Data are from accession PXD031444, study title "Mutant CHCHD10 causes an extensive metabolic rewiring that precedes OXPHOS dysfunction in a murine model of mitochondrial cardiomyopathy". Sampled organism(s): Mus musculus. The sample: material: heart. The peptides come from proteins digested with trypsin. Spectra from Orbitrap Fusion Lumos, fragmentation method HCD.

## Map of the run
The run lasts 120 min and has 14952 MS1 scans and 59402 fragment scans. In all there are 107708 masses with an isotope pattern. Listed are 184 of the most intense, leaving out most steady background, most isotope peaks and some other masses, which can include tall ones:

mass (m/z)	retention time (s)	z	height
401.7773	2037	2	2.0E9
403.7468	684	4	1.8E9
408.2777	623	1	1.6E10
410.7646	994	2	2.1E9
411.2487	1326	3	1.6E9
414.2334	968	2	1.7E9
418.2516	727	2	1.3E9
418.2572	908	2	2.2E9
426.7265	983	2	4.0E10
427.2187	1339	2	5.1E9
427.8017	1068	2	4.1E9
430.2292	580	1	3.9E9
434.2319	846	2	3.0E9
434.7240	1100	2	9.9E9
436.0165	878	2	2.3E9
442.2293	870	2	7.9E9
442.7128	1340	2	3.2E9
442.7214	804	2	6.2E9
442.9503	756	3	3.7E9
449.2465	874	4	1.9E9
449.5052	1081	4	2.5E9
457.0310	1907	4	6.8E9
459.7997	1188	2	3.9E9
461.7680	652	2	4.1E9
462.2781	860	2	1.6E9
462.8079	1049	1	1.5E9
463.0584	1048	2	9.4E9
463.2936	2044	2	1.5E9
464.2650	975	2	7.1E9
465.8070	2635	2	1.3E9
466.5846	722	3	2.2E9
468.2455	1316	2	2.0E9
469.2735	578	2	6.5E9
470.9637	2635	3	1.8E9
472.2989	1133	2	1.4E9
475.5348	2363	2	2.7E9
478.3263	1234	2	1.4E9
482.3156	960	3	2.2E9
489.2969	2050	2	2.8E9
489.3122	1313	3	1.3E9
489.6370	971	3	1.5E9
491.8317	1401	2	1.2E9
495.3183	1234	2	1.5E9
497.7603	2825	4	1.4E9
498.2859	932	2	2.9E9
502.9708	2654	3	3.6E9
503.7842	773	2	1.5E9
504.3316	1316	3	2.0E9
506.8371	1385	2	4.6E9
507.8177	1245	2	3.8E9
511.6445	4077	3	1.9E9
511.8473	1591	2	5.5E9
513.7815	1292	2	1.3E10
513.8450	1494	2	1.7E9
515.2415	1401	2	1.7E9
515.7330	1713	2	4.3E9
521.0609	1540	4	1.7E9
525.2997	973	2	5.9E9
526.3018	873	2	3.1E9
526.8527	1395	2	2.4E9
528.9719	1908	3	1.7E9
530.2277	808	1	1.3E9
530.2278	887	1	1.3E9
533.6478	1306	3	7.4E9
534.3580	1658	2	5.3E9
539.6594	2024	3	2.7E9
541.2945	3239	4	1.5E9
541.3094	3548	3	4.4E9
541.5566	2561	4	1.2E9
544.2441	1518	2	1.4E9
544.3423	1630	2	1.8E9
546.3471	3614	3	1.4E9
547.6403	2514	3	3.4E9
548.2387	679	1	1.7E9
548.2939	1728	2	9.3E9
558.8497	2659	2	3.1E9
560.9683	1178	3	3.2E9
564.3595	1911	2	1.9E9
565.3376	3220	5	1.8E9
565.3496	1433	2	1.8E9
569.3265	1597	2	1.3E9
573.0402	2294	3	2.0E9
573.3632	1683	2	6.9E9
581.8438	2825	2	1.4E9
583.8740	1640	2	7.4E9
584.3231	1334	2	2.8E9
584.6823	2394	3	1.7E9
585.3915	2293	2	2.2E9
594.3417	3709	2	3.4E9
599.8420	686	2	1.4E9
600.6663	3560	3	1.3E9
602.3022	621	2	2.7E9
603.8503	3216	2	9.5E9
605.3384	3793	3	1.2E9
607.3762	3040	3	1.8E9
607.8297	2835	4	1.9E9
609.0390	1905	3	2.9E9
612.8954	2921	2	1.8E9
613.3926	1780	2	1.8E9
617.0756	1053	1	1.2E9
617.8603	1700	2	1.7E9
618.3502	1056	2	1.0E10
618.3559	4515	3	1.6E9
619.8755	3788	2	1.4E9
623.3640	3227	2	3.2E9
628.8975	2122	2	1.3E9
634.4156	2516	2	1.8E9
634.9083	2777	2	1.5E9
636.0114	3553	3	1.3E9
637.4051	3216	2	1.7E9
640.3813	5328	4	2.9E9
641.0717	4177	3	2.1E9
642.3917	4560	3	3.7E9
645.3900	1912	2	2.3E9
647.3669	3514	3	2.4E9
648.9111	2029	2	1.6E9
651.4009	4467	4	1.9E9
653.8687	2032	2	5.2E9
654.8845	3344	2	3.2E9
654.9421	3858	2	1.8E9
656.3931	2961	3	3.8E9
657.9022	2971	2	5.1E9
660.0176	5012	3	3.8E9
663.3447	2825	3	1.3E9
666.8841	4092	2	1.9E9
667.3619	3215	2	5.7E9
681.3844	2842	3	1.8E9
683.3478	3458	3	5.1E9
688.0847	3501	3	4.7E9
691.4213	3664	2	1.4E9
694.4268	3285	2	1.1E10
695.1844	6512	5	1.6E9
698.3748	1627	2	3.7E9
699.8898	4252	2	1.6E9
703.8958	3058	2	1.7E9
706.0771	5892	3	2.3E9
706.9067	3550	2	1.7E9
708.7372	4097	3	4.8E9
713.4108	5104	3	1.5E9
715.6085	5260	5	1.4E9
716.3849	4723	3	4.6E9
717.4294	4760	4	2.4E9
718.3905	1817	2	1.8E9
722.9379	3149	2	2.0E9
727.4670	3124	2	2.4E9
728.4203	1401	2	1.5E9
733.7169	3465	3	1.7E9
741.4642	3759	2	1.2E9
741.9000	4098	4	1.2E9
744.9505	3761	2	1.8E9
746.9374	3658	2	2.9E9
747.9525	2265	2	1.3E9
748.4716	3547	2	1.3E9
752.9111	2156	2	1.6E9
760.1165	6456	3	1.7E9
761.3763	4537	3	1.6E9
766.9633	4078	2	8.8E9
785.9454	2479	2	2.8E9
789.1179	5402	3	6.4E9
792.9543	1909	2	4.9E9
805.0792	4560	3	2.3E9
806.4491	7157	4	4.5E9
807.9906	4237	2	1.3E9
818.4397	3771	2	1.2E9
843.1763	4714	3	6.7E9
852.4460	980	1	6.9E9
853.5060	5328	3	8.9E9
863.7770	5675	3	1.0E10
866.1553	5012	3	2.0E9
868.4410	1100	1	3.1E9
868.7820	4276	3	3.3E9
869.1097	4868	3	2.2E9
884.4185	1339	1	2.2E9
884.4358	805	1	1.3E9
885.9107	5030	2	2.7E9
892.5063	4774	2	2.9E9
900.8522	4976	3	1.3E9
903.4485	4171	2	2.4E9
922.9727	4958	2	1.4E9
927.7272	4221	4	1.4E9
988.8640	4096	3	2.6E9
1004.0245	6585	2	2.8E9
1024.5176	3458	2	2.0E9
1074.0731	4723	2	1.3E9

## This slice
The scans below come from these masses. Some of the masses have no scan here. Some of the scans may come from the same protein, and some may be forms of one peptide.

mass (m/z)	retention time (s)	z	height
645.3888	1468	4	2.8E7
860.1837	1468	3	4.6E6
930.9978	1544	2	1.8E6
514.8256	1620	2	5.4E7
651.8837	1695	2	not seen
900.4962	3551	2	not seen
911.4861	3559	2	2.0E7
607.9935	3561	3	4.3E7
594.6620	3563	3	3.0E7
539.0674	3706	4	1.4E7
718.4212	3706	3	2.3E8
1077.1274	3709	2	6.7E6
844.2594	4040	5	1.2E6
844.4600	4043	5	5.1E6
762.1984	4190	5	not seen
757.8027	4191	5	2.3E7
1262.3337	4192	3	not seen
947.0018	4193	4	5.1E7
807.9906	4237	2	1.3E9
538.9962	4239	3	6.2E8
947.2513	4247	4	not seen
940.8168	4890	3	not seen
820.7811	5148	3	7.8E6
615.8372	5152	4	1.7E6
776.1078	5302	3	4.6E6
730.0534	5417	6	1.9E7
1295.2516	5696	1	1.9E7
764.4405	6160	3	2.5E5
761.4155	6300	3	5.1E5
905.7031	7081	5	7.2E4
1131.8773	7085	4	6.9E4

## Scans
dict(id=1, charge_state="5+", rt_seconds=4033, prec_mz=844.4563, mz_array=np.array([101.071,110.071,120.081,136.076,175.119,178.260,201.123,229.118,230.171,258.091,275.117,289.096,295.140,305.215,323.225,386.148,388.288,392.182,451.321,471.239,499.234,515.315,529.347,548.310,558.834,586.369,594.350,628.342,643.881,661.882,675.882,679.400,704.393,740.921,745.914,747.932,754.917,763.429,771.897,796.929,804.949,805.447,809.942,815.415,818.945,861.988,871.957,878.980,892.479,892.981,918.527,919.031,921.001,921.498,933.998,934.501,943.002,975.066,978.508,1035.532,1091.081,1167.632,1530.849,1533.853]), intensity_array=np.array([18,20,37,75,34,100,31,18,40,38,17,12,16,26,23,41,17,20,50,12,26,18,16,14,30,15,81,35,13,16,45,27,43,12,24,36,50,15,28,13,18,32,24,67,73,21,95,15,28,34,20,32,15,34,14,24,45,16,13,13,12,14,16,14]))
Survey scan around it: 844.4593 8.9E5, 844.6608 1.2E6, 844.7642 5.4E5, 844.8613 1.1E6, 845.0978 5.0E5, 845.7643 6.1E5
Matched peaks:
101.071 immonium Q
110.071 immonium H
120.081 immonium F
136.076 immonium Y
201.123 internal LD-CO
229.118 internal LD
258.091 internal PC[Carbamidomethyl]
289.096 internal C[Carbamidomethyl]Q
305.215 cleaved tag
386.148 internal PC[Carbamidomethyl]Q
451.321 y1
499.234 internal PC[Carbamidomethyl]QL
515.315 b3++
529.347 y4++
558.834 b4++
586.369 y5++
594.350 b5++
643.881 y6++
675.882 b6++
679.400 y7++
704.393 b7++
745.914 b8-H2O++
747.932 y8++
754.917 b8++
796.929 y9-NH3++
805.447 y9++
809.942 b9-H2O++
818.945 b9++
861.988 y10++
892.479 b10++
892.981 b10++ 13C
918.527 y11++
919.031 y11++ 13C
933.998 b11-H2O++
934.501 b11-H2O++ 13C
943.002 b11++
975.066 y12++
1167.632 y15++
Top candidate: [TMTpro]-K[TMTpro]YESAYGTQFTPC[Carbamidomethyl]QLLLDHAN[Deamidated]NSSK[TMTpro]K[TMTpro] 70%; else [TMTpro]-K[TMTpro]YESAYGTQFTPC[Carbamidomethyl]QLLLDHANN[Deamidated]SSK[TMTpro]K[TMTpro] 25%

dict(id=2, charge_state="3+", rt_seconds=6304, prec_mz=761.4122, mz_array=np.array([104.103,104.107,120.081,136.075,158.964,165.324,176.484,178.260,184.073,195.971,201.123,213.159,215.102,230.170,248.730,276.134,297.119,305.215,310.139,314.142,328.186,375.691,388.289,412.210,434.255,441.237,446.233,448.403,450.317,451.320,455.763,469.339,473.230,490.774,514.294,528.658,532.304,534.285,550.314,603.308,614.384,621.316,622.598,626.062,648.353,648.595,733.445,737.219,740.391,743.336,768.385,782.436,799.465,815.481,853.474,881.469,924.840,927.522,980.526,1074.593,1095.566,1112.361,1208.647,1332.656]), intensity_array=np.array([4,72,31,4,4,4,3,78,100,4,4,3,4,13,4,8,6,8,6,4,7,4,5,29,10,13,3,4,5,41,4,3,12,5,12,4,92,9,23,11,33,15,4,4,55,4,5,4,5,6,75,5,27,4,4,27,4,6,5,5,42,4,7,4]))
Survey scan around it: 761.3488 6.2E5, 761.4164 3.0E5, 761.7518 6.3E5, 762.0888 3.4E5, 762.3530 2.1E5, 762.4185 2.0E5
Matched peaks:
120.081 immonium F
136.075 immonium Y
305.215 cleaved tag
328.186 internal IVD
451.320 y1
534.285 b2
603.308 b3-H2O
614.384 y2
621.316 b3
740.391 a4
768.385 b4
782.436 y4-NH3
799.465 y4
853.474 a5
881.469 b5
927.522 y5
1074.593 y6
1095.566 b7
1208.647 b8
Top candidate: [TMTpro]-NDSFIVDLFQGQYK[TMTpro] 90%

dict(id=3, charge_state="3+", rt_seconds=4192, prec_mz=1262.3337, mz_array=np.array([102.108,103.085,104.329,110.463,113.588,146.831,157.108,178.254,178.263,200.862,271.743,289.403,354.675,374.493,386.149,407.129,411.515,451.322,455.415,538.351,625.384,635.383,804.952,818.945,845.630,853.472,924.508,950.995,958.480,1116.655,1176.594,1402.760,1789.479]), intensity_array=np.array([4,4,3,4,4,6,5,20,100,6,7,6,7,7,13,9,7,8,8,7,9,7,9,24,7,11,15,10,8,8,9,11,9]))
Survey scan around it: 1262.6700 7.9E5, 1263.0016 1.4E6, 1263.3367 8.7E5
Matched peaks:
386.149 internal PC[Carbamidomethyl]Q
451.322 y1
538.351 y2
625.384 y3
818.945 b9++
853.472 y5
924.508 y6
950.995 y14++
1116.655 b4
1176.594 y8
1402.760 y10
Top candidate: [TMTpro]-K[TMTpro]YESAYGTQFTPC[Carbamidomethyl]QLLLDHANNSSK[TMTpro] 90%

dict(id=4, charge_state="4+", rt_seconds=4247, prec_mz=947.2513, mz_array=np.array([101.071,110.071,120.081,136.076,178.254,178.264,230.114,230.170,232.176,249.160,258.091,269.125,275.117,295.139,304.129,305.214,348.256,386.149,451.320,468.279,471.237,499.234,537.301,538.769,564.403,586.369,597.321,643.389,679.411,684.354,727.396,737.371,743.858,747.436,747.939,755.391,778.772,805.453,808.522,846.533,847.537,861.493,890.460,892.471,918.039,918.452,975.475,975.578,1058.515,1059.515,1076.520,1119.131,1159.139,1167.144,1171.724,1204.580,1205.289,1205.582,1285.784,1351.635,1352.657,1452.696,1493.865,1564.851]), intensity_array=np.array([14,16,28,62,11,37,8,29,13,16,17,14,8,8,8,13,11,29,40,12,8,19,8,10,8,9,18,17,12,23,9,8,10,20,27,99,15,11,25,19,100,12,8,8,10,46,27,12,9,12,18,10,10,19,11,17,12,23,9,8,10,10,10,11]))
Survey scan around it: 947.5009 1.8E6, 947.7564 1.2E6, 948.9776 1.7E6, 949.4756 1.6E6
Matched peaks:
101.071 immonium Q
110.071 immonium H
120.081 immonium F
136.076 immonium Y
230.114 internal TQ
258.091 internal PC[Carbamidomethyl]
305.214 cleaved tag
386.149 internal PC[Carbamidomethyl]Q
451.320 y1
468.279 b1
499.234 internal PC[Carbamidomethyl]QL
586.369 y5++
597.321 b2
643.389 y6++
684.354 b3
727.396 a4
737.371 b4-H2O
747.436 y8++
747.939 y8++ 13C
755.391 b4
861.493 y10++
890.460 a5
918.039 y11++
918.452 b5
975.475 b6
1058.515 b7-H2O
1059.515 b7-H2O 13C
1076.520 b7
1167.144 y15++
1171.724 y5
1204.580 b8
1205.582 b8 13C
1285.784 y6
1351.635 b9
1452.696 b10
1493.865 y8
Top candidate: [TMTpro]-YESAYGTQFTPC[Carbamidomethyl]QLLLDHANNSSK[TMTpro]K[TMTpro] isolated at M+1 98%

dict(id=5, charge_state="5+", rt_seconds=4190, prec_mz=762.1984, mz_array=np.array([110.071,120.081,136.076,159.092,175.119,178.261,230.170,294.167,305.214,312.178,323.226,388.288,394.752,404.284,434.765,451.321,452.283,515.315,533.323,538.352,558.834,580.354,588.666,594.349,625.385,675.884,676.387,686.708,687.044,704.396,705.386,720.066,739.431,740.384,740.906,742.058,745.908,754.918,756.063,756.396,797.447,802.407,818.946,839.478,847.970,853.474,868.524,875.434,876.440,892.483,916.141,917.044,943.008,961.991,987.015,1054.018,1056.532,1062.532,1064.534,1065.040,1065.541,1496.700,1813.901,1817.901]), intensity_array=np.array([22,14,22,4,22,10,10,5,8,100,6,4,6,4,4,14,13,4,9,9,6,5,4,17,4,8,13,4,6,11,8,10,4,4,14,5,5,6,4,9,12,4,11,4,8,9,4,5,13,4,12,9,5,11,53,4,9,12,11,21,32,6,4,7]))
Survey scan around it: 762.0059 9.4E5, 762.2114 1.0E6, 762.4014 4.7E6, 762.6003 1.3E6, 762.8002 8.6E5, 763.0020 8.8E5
Compared with scan 3, the neutral mass is about 21.98 Da heavier. Shared peaks include scan 3's b9++, y1, y2, y3 and y5. Shifted by that mass, divided by the ion's charge: scan 3's y14++ to 961.991.
Matched peaks:
110.071 immonium H
120.081 immonium F
136.076 immonium Y
305.214 cleaved tag
451.321 y1
515.315 b3++
538.352 y2
558.834 b4++
594.349 b5++
625.385 y3
675.884 b6++
676.387 b6++ 13C
704.396 b7++
739.431 y4
745.908 b8-H2O++
754.918 b8++
818.946 b9++
853.474 y5
892.483 b10++
943.008 b11++
961.991 y14++
1062.532 b13-H2O++
Top candidate: [TMTpro]-K[TMTpro]YESAYGTQFTPC[Carbamidomethyl]QLLLDHANNSSK[TMTpro] with a sodium ion in place of a proton (+21.982 Da) (unlocalised) 90%

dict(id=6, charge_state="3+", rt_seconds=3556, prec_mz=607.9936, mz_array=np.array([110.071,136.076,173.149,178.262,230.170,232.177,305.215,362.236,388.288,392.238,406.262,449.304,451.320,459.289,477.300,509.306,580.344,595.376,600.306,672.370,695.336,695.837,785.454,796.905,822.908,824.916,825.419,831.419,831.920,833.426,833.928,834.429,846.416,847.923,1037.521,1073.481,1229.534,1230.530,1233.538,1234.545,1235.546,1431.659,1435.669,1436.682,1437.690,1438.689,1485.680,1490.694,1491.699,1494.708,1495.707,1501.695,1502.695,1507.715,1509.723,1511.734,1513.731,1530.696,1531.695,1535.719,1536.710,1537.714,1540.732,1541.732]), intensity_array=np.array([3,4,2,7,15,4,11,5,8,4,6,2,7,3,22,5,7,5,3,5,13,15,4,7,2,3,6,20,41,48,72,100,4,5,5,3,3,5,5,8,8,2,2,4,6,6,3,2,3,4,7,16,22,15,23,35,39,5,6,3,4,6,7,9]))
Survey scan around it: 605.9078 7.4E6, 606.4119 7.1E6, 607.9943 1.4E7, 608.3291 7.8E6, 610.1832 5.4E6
Matched peaks:
136.076 immonium Y
305.215 cleaved tag
362.236 b1
451.320 y1
509.306 b2
595.376 y3
672.370 b3
785.454 b4
1037.521 y6
Top candidate: [TMTpro]-GFYIYQEGSK[TMTpro] and a sodium ion in place of a proton (+21.982 Da), position not fixed by the fragments 40%; else something else 60%

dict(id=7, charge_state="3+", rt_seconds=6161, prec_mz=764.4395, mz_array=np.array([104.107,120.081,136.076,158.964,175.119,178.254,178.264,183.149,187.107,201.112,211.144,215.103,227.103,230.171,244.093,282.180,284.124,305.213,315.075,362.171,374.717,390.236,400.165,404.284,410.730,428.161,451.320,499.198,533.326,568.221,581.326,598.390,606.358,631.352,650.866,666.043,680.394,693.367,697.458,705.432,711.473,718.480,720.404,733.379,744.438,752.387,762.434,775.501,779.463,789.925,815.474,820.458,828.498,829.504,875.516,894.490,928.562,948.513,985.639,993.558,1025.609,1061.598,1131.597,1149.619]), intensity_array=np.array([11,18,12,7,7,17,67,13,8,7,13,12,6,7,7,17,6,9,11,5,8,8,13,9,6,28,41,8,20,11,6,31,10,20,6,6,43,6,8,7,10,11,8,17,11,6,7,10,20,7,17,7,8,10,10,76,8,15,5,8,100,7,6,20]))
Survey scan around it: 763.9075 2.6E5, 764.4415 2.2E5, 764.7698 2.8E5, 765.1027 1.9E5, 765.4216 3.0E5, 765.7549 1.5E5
Matched peaks:
120.081 immonium F
175.119 y1
183.149 internal PL-CO
187.107 internal VS
211.144 internal PL
215.103 internal VD
282.180 internal PLA
305.213 cleaved tag
362.171 internal FVD
404.284 b1
533.326 b2
606.358 y12++
631.352 y6
680.394 b3
744.438 y7
779.463 b4
815.474 y8
894.490 b5
928.562 y9
993.558 b6
1025.609 y10
1149.619 b8-H2O
Top candidate: [TMTpro]-VEFVDVSSVPLAIGLTGQR 99%

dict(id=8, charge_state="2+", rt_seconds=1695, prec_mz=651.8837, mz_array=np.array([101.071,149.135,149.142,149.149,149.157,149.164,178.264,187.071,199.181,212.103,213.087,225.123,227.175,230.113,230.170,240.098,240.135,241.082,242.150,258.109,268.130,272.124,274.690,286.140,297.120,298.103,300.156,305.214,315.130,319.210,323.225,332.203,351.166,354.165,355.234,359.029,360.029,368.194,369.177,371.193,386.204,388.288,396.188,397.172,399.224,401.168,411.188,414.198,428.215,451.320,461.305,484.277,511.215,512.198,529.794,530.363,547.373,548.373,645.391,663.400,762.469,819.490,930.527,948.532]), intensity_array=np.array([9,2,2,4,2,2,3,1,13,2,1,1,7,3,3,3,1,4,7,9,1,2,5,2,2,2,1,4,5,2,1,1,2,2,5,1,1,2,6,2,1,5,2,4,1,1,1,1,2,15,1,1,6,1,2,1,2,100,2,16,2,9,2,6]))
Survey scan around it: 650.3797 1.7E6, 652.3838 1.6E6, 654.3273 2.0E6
Matched peaks:
101.071 immonium Q
187.071 internal EG
199.181 a2
213.087 internal DP
227.175 b2
230.113 internal QE-CO
240.098 internal QE-H2O
242.150 internal LQ
258.109 internal QE
268.130 internal EGV-H2O
272.124 internal GVD
286.140 internal EGV
297.120 internal QEG-H2O
305.214 cleaved tag
315.130 internal QEG
355.234 b3
369.177 internal GVDP
371.193 internal LQE
401.168 internal EGVD
414.198 internal QEGV
428.215 internal LQEG
451.320 y1
484.277 b4
529.794 y7-H2O++
530.363 y2-H2O
548.373 y2
645.391 y3-H2O
663.400 y3
762.469 y4
819.490 y5
930.527 y6-H2O
948.532 y6
Top candidate: ILQEGVDPK[TMTpro] 99%

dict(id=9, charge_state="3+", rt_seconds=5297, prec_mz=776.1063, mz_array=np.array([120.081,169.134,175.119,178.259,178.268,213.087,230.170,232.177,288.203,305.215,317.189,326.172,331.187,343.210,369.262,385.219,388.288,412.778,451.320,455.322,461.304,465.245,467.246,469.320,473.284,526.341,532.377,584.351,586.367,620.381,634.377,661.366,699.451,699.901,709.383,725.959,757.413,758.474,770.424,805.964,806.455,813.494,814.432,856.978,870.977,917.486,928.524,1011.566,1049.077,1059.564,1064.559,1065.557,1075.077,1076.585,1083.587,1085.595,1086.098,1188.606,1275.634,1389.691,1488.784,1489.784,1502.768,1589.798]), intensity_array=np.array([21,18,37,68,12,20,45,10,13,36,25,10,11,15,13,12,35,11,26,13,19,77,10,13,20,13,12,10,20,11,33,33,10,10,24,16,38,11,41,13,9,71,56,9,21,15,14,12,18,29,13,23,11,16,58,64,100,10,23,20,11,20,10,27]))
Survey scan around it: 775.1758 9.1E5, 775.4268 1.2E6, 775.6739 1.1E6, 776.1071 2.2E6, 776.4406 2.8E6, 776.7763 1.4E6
Matched peaks:
175.119 y1
288.203 y2
305.215 cleaved tag
369.262 b1++
385.219 y3-NH3
412.778 b2++
469.320 b3++
473.284 y4
526.341 b4++
586.367 y5
634.377 b6++
699.451 y6
699.901 b7++
757.413 b8++
770.424 parent-NH3+++
813.494 y7
814.432 b9++
870.977 b10++
928.524 y8
1059.564 y9
1188.606 y10
1275.634 y11
1389.691 y12
1502.768 y13
1589.798 y14
Top candidate: [TMTpro]-K[TMTpro]SLNSEMDNILANLR 99%

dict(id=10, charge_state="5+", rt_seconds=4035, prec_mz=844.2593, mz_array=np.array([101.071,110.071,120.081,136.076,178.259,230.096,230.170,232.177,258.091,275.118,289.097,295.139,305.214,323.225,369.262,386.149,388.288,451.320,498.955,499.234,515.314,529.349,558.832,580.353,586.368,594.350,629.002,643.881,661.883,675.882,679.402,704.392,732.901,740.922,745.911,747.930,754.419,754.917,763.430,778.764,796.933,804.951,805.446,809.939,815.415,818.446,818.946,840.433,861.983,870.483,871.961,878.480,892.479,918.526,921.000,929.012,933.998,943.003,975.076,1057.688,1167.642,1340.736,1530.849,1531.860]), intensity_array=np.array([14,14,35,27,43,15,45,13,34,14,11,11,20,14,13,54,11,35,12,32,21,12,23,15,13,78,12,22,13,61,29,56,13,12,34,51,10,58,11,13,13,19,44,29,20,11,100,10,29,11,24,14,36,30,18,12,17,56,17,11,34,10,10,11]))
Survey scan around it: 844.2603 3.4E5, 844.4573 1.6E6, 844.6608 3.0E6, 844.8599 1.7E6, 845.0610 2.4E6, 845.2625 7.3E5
Against scan 3, the neutral mass is about 432.28 Da heavier. Recurring here: scan 3's b9++ and y1. Shifted by that mass: that scan's y3 to 1057.688 (y4 here).
Matched peaks:
101.071 immonium Q
110.071 immonium H
120.081 immonium F
136.076 immonium Y
230.096 internal PC[Carbamidomethyl]-CO
258.091 internal PC[Carbamidomethyl]
289.097 internal C[Carbamidomethyl]Q
305.214 cleaved tag
369.262 b1++
386.149 internal PC[Carbamidomethyl]Q
451.320 y1
499.234 internal PC[Carbamidomethyl]QL
515.314 b3++
529.349 y4++
558.832 b4++
586.368 y5++
594.350 b5++
675.882 b6++
704.392 b7++
745.911 b8-H2O++
754.917 b8++
804.951 y9++
809.939 b9-H2O++
818.946 b9++
892.479 b10++
933.998 b11-H2O++
943.003 b11++
1057.688 y4
Top candidate: [TMTpro]-K[TMTpro]YESAYGTQFTPC[Carbamidomethyl]QLLLDHANNSSK[TMTpro]K[TMTpro] 99%

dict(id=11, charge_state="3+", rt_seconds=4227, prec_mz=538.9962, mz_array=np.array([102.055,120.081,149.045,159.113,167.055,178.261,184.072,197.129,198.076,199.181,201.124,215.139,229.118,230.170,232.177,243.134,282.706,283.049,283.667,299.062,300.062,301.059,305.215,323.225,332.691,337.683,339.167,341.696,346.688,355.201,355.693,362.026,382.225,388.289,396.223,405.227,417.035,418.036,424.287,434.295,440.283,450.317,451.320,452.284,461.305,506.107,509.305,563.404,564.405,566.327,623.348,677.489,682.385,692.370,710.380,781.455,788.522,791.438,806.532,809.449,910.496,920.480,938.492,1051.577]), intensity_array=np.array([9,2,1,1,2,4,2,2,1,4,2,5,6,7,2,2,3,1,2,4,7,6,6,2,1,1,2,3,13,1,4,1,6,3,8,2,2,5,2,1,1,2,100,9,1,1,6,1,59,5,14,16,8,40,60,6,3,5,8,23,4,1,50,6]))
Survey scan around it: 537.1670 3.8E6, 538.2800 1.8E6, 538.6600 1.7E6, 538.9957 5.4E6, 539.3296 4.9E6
Matched peaks:
102.055 immonium E
120.081 immonium F
201.124 internal VE-CO
215.139 internal EL-CO
229.118 internal VE
243.134 internal EL
282.706 y2++
305.215 cleaved tag
424.287 a1
434.295 y1-NH3
451.320 y1
452.284 b1
509.305 b2
564.405 y2
566.327 b3
623.348 b4
677.489 y3
682.385 a5
692.370 b5-H2O
710.380 b5
781.455 a6
788.522 y4-H2O
791.438 b6-H2O
806.532 y4
809.449 b6
910.496 a7
920.480 b7-H2O
938.492 b7
1051.577 b8
Top candidate: [TMTpro]-FGGGSVELLK[TMTpro] 99%

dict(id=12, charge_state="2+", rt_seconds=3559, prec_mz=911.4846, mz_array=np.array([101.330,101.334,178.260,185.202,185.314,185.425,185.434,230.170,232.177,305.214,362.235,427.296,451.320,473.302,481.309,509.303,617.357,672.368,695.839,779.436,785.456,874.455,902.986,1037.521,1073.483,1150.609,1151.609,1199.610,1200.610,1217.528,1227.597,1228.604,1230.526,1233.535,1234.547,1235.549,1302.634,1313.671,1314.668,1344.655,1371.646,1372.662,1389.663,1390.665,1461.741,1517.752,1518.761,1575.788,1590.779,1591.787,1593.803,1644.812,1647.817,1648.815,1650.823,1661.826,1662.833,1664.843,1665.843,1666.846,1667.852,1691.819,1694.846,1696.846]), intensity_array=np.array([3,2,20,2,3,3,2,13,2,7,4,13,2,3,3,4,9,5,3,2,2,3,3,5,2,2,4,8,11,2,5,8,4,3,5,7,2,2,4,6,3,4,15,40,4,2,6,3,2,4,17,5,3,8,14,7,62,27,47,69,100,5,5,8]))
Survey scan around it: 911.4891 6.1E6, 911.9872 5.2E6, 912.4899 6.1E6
Matched peaks:
305.214 cleaved tag
362.235 b1
451.320 y1
481.309 a2
509.303 b2
672.368 b3
785.456 b4
874.455 y5
1037.521 y6
1150.609 y7
1199.610 a7
1200.610 a7 13C
1227.597 b7
1313.671 y8
1371.646 b9
Top candidate: [TMTpro]-GFYIYQEGSK[TMTpro] plus a sodium ion in place of a proton (+21.982 Da), site not determined 40%; else something else 60%

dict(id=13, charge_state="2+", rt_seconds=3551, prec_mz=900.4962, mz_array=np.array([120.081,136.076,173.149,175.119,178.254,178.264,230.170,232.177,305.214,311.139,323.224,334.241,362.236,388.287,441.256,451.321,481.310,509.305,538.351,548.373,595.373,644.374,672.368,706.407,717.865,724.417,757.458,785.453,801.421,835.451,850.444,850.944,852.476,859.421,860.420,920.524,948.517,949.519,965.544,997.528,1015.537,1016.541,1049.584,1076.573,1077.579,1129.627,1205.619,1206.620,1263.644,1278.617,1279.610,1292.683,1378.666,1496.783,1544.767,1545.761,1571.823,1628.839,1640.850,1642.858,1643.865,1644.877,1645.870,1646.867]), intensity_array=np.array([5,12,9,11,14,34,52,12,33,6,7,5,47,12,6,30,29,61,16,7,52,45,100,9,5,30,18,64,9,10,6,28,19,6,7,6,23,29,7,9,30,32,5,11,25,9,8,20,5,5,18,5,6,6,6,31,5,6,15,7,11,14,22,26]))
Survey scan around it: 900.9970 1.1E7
Matched peaks:
120.081 immonium F
136.076 immonium Y
305.214 cleaved tag
311.139 internal FY
334.241 a1
362.236 b1
451.321 y1
481.310 a2
509.305 b2
538.351 y2
595.373 y3
644.374 a3
672.368 b3
706.407 y4-H2O
724.417 y4
757.458 a4
785.453 b4
835.451 y5-NH3
852.476 y5
920.524 a5
948.517 b5
997.528 y6-H2O
1015.537 y6
1016.541 y6 13C
1076.573 b6
1205.619 b7
Top candidate: [TMTpro]-GFYIYQEGSK[TMTpro] 99%

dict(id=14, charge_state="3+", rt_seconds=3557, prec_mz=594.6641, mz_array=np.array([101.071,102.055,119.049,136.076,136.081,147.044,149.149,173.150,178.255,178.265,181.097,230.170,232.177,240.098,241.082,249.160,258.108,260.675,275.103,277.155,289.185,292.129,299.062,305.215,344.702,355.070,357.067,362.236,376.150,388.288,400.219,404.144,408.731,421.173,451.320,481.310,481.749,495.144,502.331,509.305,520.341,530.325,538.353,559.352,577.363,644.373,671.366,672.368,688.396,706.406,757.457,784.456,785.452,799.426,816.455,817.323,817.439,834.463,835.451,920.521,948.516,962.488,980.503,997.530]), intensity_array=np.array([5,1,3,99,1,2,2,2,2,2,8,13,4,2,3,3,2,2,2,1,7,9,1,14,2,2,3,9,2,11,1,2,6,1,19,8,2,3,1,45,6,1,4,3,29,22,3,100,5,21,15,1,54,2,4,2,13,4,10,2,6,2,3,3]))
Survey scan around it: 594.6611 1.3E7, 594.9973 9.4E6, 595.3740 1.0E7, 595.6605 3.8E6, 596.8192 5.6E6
Compared with scan 13, this peptide measures about 18.01 Da lighter. Shared peaks include that scan's b1, b2, b3, b4, b5 and y1. Shifted by that mass: that scan's y2 to 520.341, y3 to 577.363, y4 to 706.406, y5 to 834.463, y6 to 997.530.
Matched peaks:
101.071 immonium Q
102.055 immonium E
136.076 immonium Y
240.098 internal QE-H2O
249.160 internal YI-CO
258.108 internal QE
260.675 y2++
277.155 internal YI
289.185 y3++
292.129 internal YQ
305.215 cleaved tag
344.702 y4-H2O++
362.236 b1
408.731 y5-H2O++
421.173 internal YQE
451.320 y1
481.310 a2
502.331 y2-H2O
509.305 b2
520.341 y2
559.352 y3-H2O
577.363 y3
644.373 a3
672.368 b3
688.396 y4-H2O
706.406 y4
757.457 a4
785.452 b4
816.455 y5-H2O
817.439 y5-NH3
834.463 y5
920.521 a5
948.516 b5
980.503 y6-NH3
997.530 y6
Top candidate: [TMTpro]-GFYIYQEGS[Dehydrated]K[TMTpro] 90%

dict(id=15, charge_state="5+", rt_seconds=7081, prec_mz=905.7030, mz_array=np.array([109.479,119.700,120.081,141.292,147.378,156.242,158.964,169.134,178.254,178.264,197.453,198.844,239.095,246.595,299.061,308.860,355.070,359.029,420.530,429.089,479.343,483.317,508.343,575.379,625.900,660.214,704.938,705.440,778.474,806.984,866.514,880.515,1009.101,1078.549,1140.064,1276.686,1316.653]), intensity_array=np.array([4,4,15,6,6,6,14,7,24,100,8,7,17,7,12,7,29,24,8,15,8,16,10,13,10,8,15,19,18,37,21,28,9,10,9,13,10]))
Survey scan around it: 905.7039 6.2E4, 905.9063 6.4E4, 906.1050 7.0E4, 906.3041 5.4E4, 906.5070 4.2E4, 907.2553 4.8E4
Matched peaks:
120.081 immonium F
483.317 b3++
508.343 y2
575.379 b5++
625.900 b6++
704.938 b8++
705.440 b8++ 13C
778.474 b9++
806.984 b10++
880.515 b11++
Top candidate: [TMTpro]-K[TMTpro]LDALTTGFGFPVGAATLADEVGVDVAQHVAEDLGK[TMTpro] 90%

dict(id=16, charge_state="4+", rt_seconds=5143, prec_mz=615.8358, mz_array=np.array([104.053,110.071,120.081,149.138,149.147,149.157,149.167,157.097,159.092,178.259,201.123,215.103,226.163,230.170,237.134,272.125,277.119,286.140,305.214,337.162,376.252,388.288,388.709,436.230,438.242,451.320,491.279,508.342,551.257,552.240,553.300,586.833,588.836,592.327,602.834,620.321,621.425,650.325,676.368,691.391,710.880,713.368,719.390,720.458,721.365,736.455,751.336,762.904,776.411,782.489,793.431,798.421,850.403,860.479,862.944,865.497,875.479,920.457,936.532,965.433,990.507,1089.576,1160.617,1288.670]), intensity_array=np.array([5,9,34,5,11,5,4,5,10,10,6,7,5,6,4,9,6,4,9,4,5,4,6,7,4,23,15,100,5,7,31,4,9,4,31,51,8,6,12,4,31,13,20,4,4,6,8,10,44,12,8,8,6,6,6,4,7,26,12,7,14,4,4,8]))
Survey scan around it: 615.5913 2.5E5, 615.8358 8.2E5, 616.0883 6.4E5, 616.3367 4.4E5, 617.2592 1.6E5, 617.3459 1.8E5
Matched peaks:
110.071 immonium H
157.097 internal VG
215.103 internal VD
226.163 y1++
237.134 internal HV
272.125 internal GVD
286.140 internal EVG
305.214 cleaved tag
337.162 internal AQH
376.252 b1
436.230 internal VAQH
451.320 y1
491.279 b2
508.342 y2
586.833 y8++
592.327 a3
620.321 b3
621.425 y3
691.391 a4
713.368 b11++
719.390 b4
736.455 y4
762.904 b12++
776.411 b5
793.431 y12++
798.421 b13++
862.944 b14++
865.497 y5
875.479 b6
920.457 b15++
936.532 y6
990.507 b7
1089.576 b8
1160.617 b9
1288.670 b10
Top candidate: [TMTpro]-ADEVGVDVAQHVAEDLGK[TMTpro] 99%

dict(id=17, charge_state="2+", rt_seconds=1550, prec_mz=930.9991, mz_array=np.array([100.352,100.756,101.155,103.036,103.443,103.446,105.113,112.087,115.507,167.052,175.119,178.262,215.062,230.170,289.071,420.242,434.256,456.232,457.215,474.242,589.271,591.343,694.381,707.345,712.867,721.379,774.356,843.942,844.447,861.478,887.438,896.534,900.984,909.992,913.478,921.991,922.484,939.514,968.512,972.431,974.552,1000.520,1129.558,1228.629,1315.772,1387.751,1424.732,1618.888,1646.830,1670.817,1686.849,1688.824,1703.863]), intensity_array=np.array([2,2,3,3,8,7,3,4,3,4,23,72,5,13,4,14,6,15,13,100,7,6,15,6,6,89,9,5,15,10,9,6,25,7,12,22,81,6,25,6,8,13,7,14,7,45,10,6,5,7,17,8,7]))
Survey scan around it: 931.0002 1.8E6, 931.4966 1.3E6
Matched peaks:
112.087 immonium R-NH3
175.119 y1
420.242 b1
456.232 y4-H2O
457.215 y4-NH3
474.242 y4
589.271 y5
694.381 b10++
712.867 y13-NH3++
721.379 y13++
774.356 y7
843.942 b13++
844.447 b5-NH3
861.478 b5
887.438 y8
921.991 parent-H2O++
922.484 parent-NH3++
974.552 b6
1000.520 y9
1129.558 y10
1228.629 y11
1387.751 b10
1424.732 y13-NH3
Top candidate: [TMTpro]-N[Deamidated]GRVEIIANDQGNR 99%

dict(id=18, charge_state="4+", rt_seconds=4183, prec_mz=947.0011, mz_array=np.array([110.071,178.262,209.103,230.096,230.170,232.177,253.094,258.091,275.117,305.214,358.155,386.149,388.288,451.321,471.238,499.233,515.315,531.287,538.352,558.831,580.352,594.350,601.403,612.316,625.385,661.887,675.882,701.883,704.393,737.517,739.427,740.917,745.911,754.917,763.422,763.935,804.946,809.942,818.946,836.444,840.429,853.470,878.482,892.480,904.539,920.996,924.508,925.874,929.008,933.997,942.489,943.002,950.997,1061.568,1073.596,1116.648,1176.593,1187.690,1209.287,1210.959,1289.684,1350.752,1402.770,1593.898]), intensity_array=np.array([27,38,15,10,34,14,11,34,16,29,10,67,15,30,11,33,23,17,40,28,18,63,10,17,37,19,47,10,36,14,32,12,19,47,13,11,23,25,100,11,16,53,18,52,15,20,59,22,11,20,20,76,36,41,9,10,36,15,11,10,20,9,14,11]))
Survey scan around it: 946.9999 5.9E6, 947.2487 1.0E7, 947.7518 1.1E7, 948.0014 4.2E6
Same neutral mass as scan 3, at another charge and at about the same time. Recurring here: scan 3's y1, y2, y3, y5, y6, y8, y10 and y14++.
Matched peaks:
110.071 immonium H
209.103 internal HA
230.096 internal PC[Carbamidomethyl]-CO
253.094 internal DH
258.091 internal PC[Carbamidomethyl]
305.214 cleaved tag
386.149 internal PC[Carbamidomethyl]Q
451.321 y1
499.233 internal PC[Carbamidomethyl]QL
515.315 b3++
531.287 y7++
538.352 y2
558.831 b4++
594.350 b5++
612.316 internal PC[Carbamidomethyl]QLL
625.385 y3
675.882 b6++
701.883 y10++
704.393 b7++
737.517 b1
739.427 y4
745.911 b8-H2O++
754.917 b8++
809.942 b9-H2O++
818.946 b9++
836.444 y5-NH3
853.470 y5
892.480 b10++
924.508 y6
933.997 b11-H2O++
943.002 b11++
950.997 y14++
1061.568 y7
1116.648 b4
1176.593 y8
1187.690 b5
1289.684 y9
1350.752 b6
1402.770 y10
Top candidate: [TMTpro]-K[TMTpro]YESAYGTQFTPC[Carbamidomethyl]QLLLDHANNSSK[TMTpro] 99%

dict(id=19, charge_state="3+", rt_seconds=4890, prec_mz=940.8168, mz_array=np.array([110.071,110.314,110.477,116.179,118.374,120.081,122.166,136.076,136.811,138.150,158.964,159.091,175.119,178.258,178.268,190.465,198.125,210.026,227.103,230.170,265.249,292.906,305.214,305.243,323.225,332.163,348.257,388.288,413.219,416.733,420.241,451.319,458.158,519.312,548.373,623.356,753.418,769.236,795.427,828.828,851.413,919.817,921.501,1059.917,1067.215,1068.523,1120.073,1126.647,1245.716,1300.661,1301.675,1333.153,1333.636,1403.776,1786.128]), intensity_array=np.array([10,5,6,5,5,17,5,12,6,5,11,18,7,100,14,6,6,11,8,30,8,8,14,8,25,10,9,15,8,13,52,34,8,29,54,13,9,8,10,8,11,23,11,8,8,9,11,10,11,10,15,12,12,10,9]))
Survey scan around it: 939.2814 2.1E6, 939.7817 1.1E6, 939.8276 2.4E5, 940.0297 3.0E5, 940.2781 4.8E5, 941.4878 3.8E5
Matched peaks:
120.081 immonium F
136.076 immonium Y
159.091 immonium W
175.119 y1
305.214 cleaved tag
332.163 internal PFS
420.241 b1
519.312 b2
795.427 y9++
921.501 b6
1068.523 b7
1126.647 y6
1403.776 y8
Top candidate: [TMTpro]-DVPFSAM[Oxidation]YWYNYENLK[TMTpro]R 90%

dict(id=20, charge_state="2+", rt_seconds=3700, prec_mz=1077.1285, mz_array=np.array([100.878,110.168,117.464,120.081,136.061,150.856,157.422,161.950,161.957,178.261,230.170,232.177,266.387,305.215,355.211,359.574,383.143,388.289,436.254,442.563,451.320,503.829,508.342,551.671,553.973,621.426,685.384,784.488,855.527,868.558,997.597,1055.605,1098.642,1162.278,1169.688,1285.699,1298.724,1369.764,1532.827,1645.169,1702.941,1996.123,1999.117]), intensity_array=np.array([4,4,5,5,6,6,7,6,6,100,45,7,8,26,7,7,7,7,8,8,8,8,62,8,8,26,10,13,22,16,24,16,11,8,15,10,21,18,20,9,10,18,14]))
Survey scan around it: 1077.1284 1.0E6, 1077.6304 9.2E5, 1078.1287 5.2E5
Matched peaks:
305.215 cleaved tag
436.254 b1
451.320 y1
508.342 y2
621.426 y3
685.384 b7++
784.488 y4
855.527 y5
868.558 b2
997.597 b3
1055.605 y7
1098.642 b4
1169.688 b5
1285.699 y9
1298.724 b6
1369.764 b7
1532.827 b8
1702.941 b10
Top candidate: [TMTpro]-MK[TMTpro]ETAEAYLGK[TMTpro] 99%

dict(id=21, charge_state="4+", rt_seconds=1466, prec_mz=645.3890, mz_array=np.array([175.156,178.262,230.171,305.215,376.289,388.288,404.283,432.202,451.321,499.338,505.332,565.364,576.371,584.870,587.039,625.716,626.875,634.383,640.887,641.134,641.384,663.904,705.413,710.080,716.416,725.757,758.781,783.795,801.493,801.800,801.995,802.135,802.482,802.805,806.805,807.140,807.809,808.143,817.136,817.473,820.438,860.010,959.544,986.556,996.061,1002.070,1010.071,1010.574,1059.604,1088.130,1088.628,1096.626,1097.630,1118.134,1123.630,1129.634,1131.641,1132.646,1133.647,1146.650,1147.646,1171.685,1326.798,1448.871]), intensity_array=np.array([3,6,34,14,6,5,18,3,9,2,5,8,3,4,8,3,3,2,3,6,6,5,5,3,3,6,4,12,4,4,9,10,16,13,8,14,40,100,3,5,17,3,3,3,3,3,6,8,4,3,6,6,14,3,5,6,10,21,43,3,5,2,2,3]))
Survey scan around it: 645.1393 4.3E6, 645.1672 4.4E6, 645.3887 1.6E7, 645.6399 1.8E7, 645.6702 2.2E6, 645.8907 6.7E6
Matched peaks:
305.215 cleaved tag
376.289 a1
404.283 b1
451.321 y1
499.338 y3++
505.332 b2
565.364 y2
576.371 b3
584.870 y5++
587.039 y8+++
626.875 b6++
640.887 parent-H2O++++
641.134 parent-NH3++++
641.384 parent-NH3++++ 13C
663.904 y7++
705.413 b4
710.080 b12+++
725.757 y12+++
820.438 b5
1088.130 y12++
1088.628 y12++ 13C
1326.798 y7
Top candidate: [TMTpro]-VTAEDK[TMTpro]GTGNK[TMTpro]NK[TMTpro] 99%

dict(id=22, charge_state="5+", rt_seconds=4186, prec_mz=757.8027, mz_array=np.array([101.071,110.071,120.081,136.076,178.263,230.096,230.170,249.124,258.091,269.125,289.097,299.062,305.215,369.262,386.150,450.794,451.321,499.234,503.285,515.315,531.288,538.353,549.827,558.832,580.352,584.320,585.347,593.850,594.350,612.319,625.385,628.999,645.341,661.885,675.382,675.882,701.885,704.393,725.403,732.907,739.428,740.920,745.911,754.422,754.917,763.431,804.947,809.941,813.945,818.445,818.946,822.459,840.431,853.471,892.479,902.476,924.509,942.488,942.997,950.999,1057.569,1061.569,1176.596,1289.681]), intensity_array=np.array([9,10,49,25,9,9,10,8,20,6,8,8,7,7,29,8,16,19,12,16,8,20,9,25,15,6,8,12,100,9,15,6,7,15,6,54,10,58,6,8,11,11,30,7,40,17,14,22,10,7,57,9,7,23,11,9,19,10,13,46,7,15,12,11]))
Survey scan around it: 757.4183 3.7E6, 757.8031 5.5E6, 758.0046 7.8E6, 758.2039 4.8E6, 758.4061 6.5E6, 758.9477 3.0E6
The same neutral mass as scan 18, in a different charge state and at about the same time. The peaks in common include scan 18's y5, y6, y7, y7++, y8, y9, y10++ and y14++.
Matched peaks:
101.071 immonium Q
110.071 immonium H
120.081 immonium F
136.076 immonium Y
230.096 internal PC[Carbamidomethyl]-CO
249.124 internal FT
258.091 internal PC[Carbamidomethyl]
289.097 internal C[Carbamidomethyl]Q
305.215 cleaved tag
369.262 b1++
386.150 internal PC[Carbamidomethyl]Q
450.794 b2++
451.321 y1
499.234 internal PC[Carbamidomethyl]QL
515.315 b3++
531.288 y7++
538.353 y2
549.827 b4-H2O++
558.832 b4++
585.347 b5-H2O++
594.350 b5++
612.319 internal PC[Carbamidomethyl]QLL
625.385 y3
645.341 y9++
675.882 b6++
701.885 y10++
704.393 b7++
725.403 internal PC[Carbamidomethyl]QLLL
739.428 y4
745.911 b8-H2O++
754.917 b8++
809.941 b9-H2O++
813.945 y12-NH3++
818.946 b9++
822.459 y12++
853.471 y5
892.479 b10++
902.476 y13++
924.509 y6
942.488 y14-NH3++
942.997 b11++
950.999 y14++
1061.569 y7
1176.596 y8
1289.681 y9
Top candidate: [TMTpro]-K[TMTpro]YESAYGTQFTPC[Carbamidomethyl]QLLLDHANNSSK[TMTpro] 99%

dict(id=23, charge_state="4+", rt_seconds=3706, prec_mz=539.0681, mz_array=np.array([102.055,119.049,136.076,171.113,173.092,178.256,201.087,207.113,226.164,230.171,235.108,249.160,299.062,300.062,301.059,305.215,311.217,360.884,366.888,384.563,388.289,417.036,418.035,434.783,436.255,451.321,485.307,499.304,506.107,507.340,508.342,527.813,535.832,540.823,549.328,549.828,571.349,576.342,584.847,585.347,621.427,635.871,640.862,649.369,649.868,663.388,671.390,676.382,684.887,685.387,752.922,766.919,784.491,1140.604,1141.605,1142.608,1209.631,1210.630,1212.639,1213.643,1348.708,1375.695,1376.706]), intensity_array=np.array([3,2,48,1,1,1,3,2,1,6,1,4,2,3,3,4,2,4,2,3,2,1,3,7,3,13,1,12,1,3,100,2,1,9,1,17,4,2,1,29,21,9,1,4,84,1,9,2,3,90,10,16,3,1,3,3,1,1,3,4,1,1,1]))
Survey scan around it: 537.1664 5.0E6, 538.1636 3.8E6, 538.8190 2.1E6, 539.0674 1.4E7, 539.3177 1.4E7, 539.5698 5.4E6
The same neutral mass as scan 20, in a different charge state and at about the same time. The peaks in common include scan 20's b1, b7++, y1, y2, y3 and y4.
Matched peaks:
102.055 immonium E
136.076 immonium Y
171.113 internal LG
173.092 internal TA
201.087 internal AE
207.113 internal AY-CO
226.164 y1++
235.108 internal AY
305.215 cleaved tag
311.217 y3++
434.783 b2++
436.255 b1
451.321 y1
499.304 b3++
508.342 y2
540.823 b4-H2O++
549.828 b4++
576.342 b5-H2O++
585.347 b5++
621.427 y3
640.862 b6-H2O++
649.868 b6++
676.382 b7-H2O++
685.387 b7++
766.919 b8++
784.491 y4
Top candidate: [TMTpro]-MK[TMTpro]ETAEAYLGK[TMTpro] 99%

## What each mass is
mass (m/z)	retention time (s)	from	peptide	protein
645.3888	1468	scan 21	[TMTpro]-VTAEDK[TMTpro]GTGNK[TMTpro]NK[TMTpro]	Hspa5
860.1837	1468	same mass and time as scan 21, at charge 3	[TMTpro]-VTAEDK[TMTpro]GTGNK[TMTpro]NK[TMTpro]	Hspa5
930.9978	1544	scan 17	[TMTpro]-N[Deamidated]GRVEIIANDQGNR	Hspa5
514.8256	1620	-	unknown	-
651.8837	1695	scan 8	ILQEGVDPK[TMTpro]	Hadha
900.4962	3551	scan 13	[TMTpro]-GFYIYQEGSK[TMTpro]	Hadha
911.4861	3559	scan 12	[TMTpro]-GFYIYQEGSK[TMTpro] with a sodium ion in place of a proton (+21.982 Da) (unlocalised) (only a guess)	Hadha, if the peptide is right
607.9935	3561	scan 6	[TMTpro]-GFYIYQEGSK[TMTpro] + a sodium ion in place of a proton (+21.982 Da) (site open) (only a guess)	Hadha, if the peptide is right
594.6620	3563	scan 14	[TMTpro]-GFYIYQEGS[Dehydrated]K[TMTpro]	Hadha
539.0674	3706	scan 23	[TMTpro]-MK[TMTpro]ETAEAYLGK[TMTpro]	Hspa5
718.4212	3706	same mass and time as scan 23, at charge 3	[TMTpro]-MK[TMTpro]ETAEAYLGK[TMTpro]	Hspa5
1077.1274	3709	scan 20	[TMTpro]-MK[TMTpro]ETAEAYLGK[TMTpro]	Hspa5
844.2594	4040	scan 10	[TMTpro]-K[TMTpro]YESAYGTQFTPC[Carbamidomethyl]QLLLDHANNSSK[TMTpro]K[TMTpro]	Hadha
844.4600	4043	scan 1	[TMTpro]-K[TMTpro]YESAYGTQFTPC[Carbamidomethyl]QLLLDHAN[Deamidated]NSSK[TMTpro]K[TMTpro] (site uncertain)	Hadha
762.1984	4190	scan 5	[TMTpro]-K[TMTpro]YESAYGTQFTPC[Carbamidomethyl]QLLLDHANNSSK[TMTpro] with a sodium ion in place of a proton (+21.982 Da); the site is not settled	Hadha
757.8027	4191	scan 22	[TMTpro]-K[TMTpro]YESAYGTQFTPC[Carbamidomethyl]QLLLDHANNSSK[TMTpro]	Hadha
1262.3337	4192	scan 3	[TMTpro]-K[TMTpro]YESAYGTQFTPC[Carbamidomethyl]QLLLDHANNSSK[TMTpro]	Hadha
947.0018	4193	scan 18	[TMTpro]-K[TMTpro]YESAYGTQFTPC[Carbamidomethyl]QLLLDHANNSSK[TMTpro]	Hadha
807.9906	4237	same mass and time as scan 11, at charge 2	[TMTpro]-FGGGSVELLK[TMTpro]	Hadha
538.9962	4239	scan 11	[TMTpro]-FGGGSVELLK[TMTpro]	Hadha
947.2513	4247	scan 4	[TMTpro]-YESAYGTQFTPC[Carbamidomethyl]QLLLDHANNSSK[TMTpro]K[TMTpro] isolated at M+1	Hadha
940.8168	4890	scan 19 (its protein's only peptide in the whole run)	[TMTpro]-DVPFSAM[Oxidation]YWYNYENLK[TMTpro]R	Slc25a40 (rests on one peptide)
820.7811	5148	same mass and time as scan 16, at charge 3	[TMTpro]-ADEVGVDVAQHVAEDLGK[TMTpro]	Hadha
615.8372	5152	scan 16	[TMTpro]-ADEVGVDVAQHVAEDLGK[TMTpro]	Hadha
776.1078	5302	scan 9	[TMTpro]-K[TMTpro]SLNSEMDNILANLR	Hadha
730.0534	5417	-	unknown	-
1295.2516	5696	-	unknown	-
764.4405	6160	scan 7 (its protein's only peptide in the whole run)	[TMTpro]-VEFVDVSSVPLAIGLTGQR	Rbm39 (rests on one peptide)
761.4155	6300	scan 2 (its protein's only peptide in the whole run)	[TMTpro]-NDSFIVDLFQGQYK[TMTpro]	Usp19 (rests on one peptide)
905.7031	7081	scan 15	[TMTpro]-K[TMTpro]LDALTTGFGFPVGAATLADEVGVDVAQHVAEDLGK[TMTpro]	Hadha
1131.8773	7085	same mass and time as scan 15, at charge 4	[TMTpro]-K[TMTpro]LDALTTGFGFPVGAATLADEVGVDVAQHVAEDLGK[TMTpro]	Hadha

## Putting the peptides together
- Scans 1, 3, 4, 5, 8, 9, 10, 11, 13, 14, 15, 16, 18 and 22: 9 peptides of Trifunctional enzyme subunit alpha, mitochondrial (Hadha, Q8BMS1). These scans cover residues 561-605, 611-620, 635-644, 646-660 and 735-760 of its 763 residues. Scans 6 and 12 may belong here too.
- Scans 17, 20, 21 and 23: 3 peptides of Endoplasmic reticulum chaperone BiP (Hspa5, P20029). These scans cover residues 48-61, 154-164 and 512-524 of its 655 residues.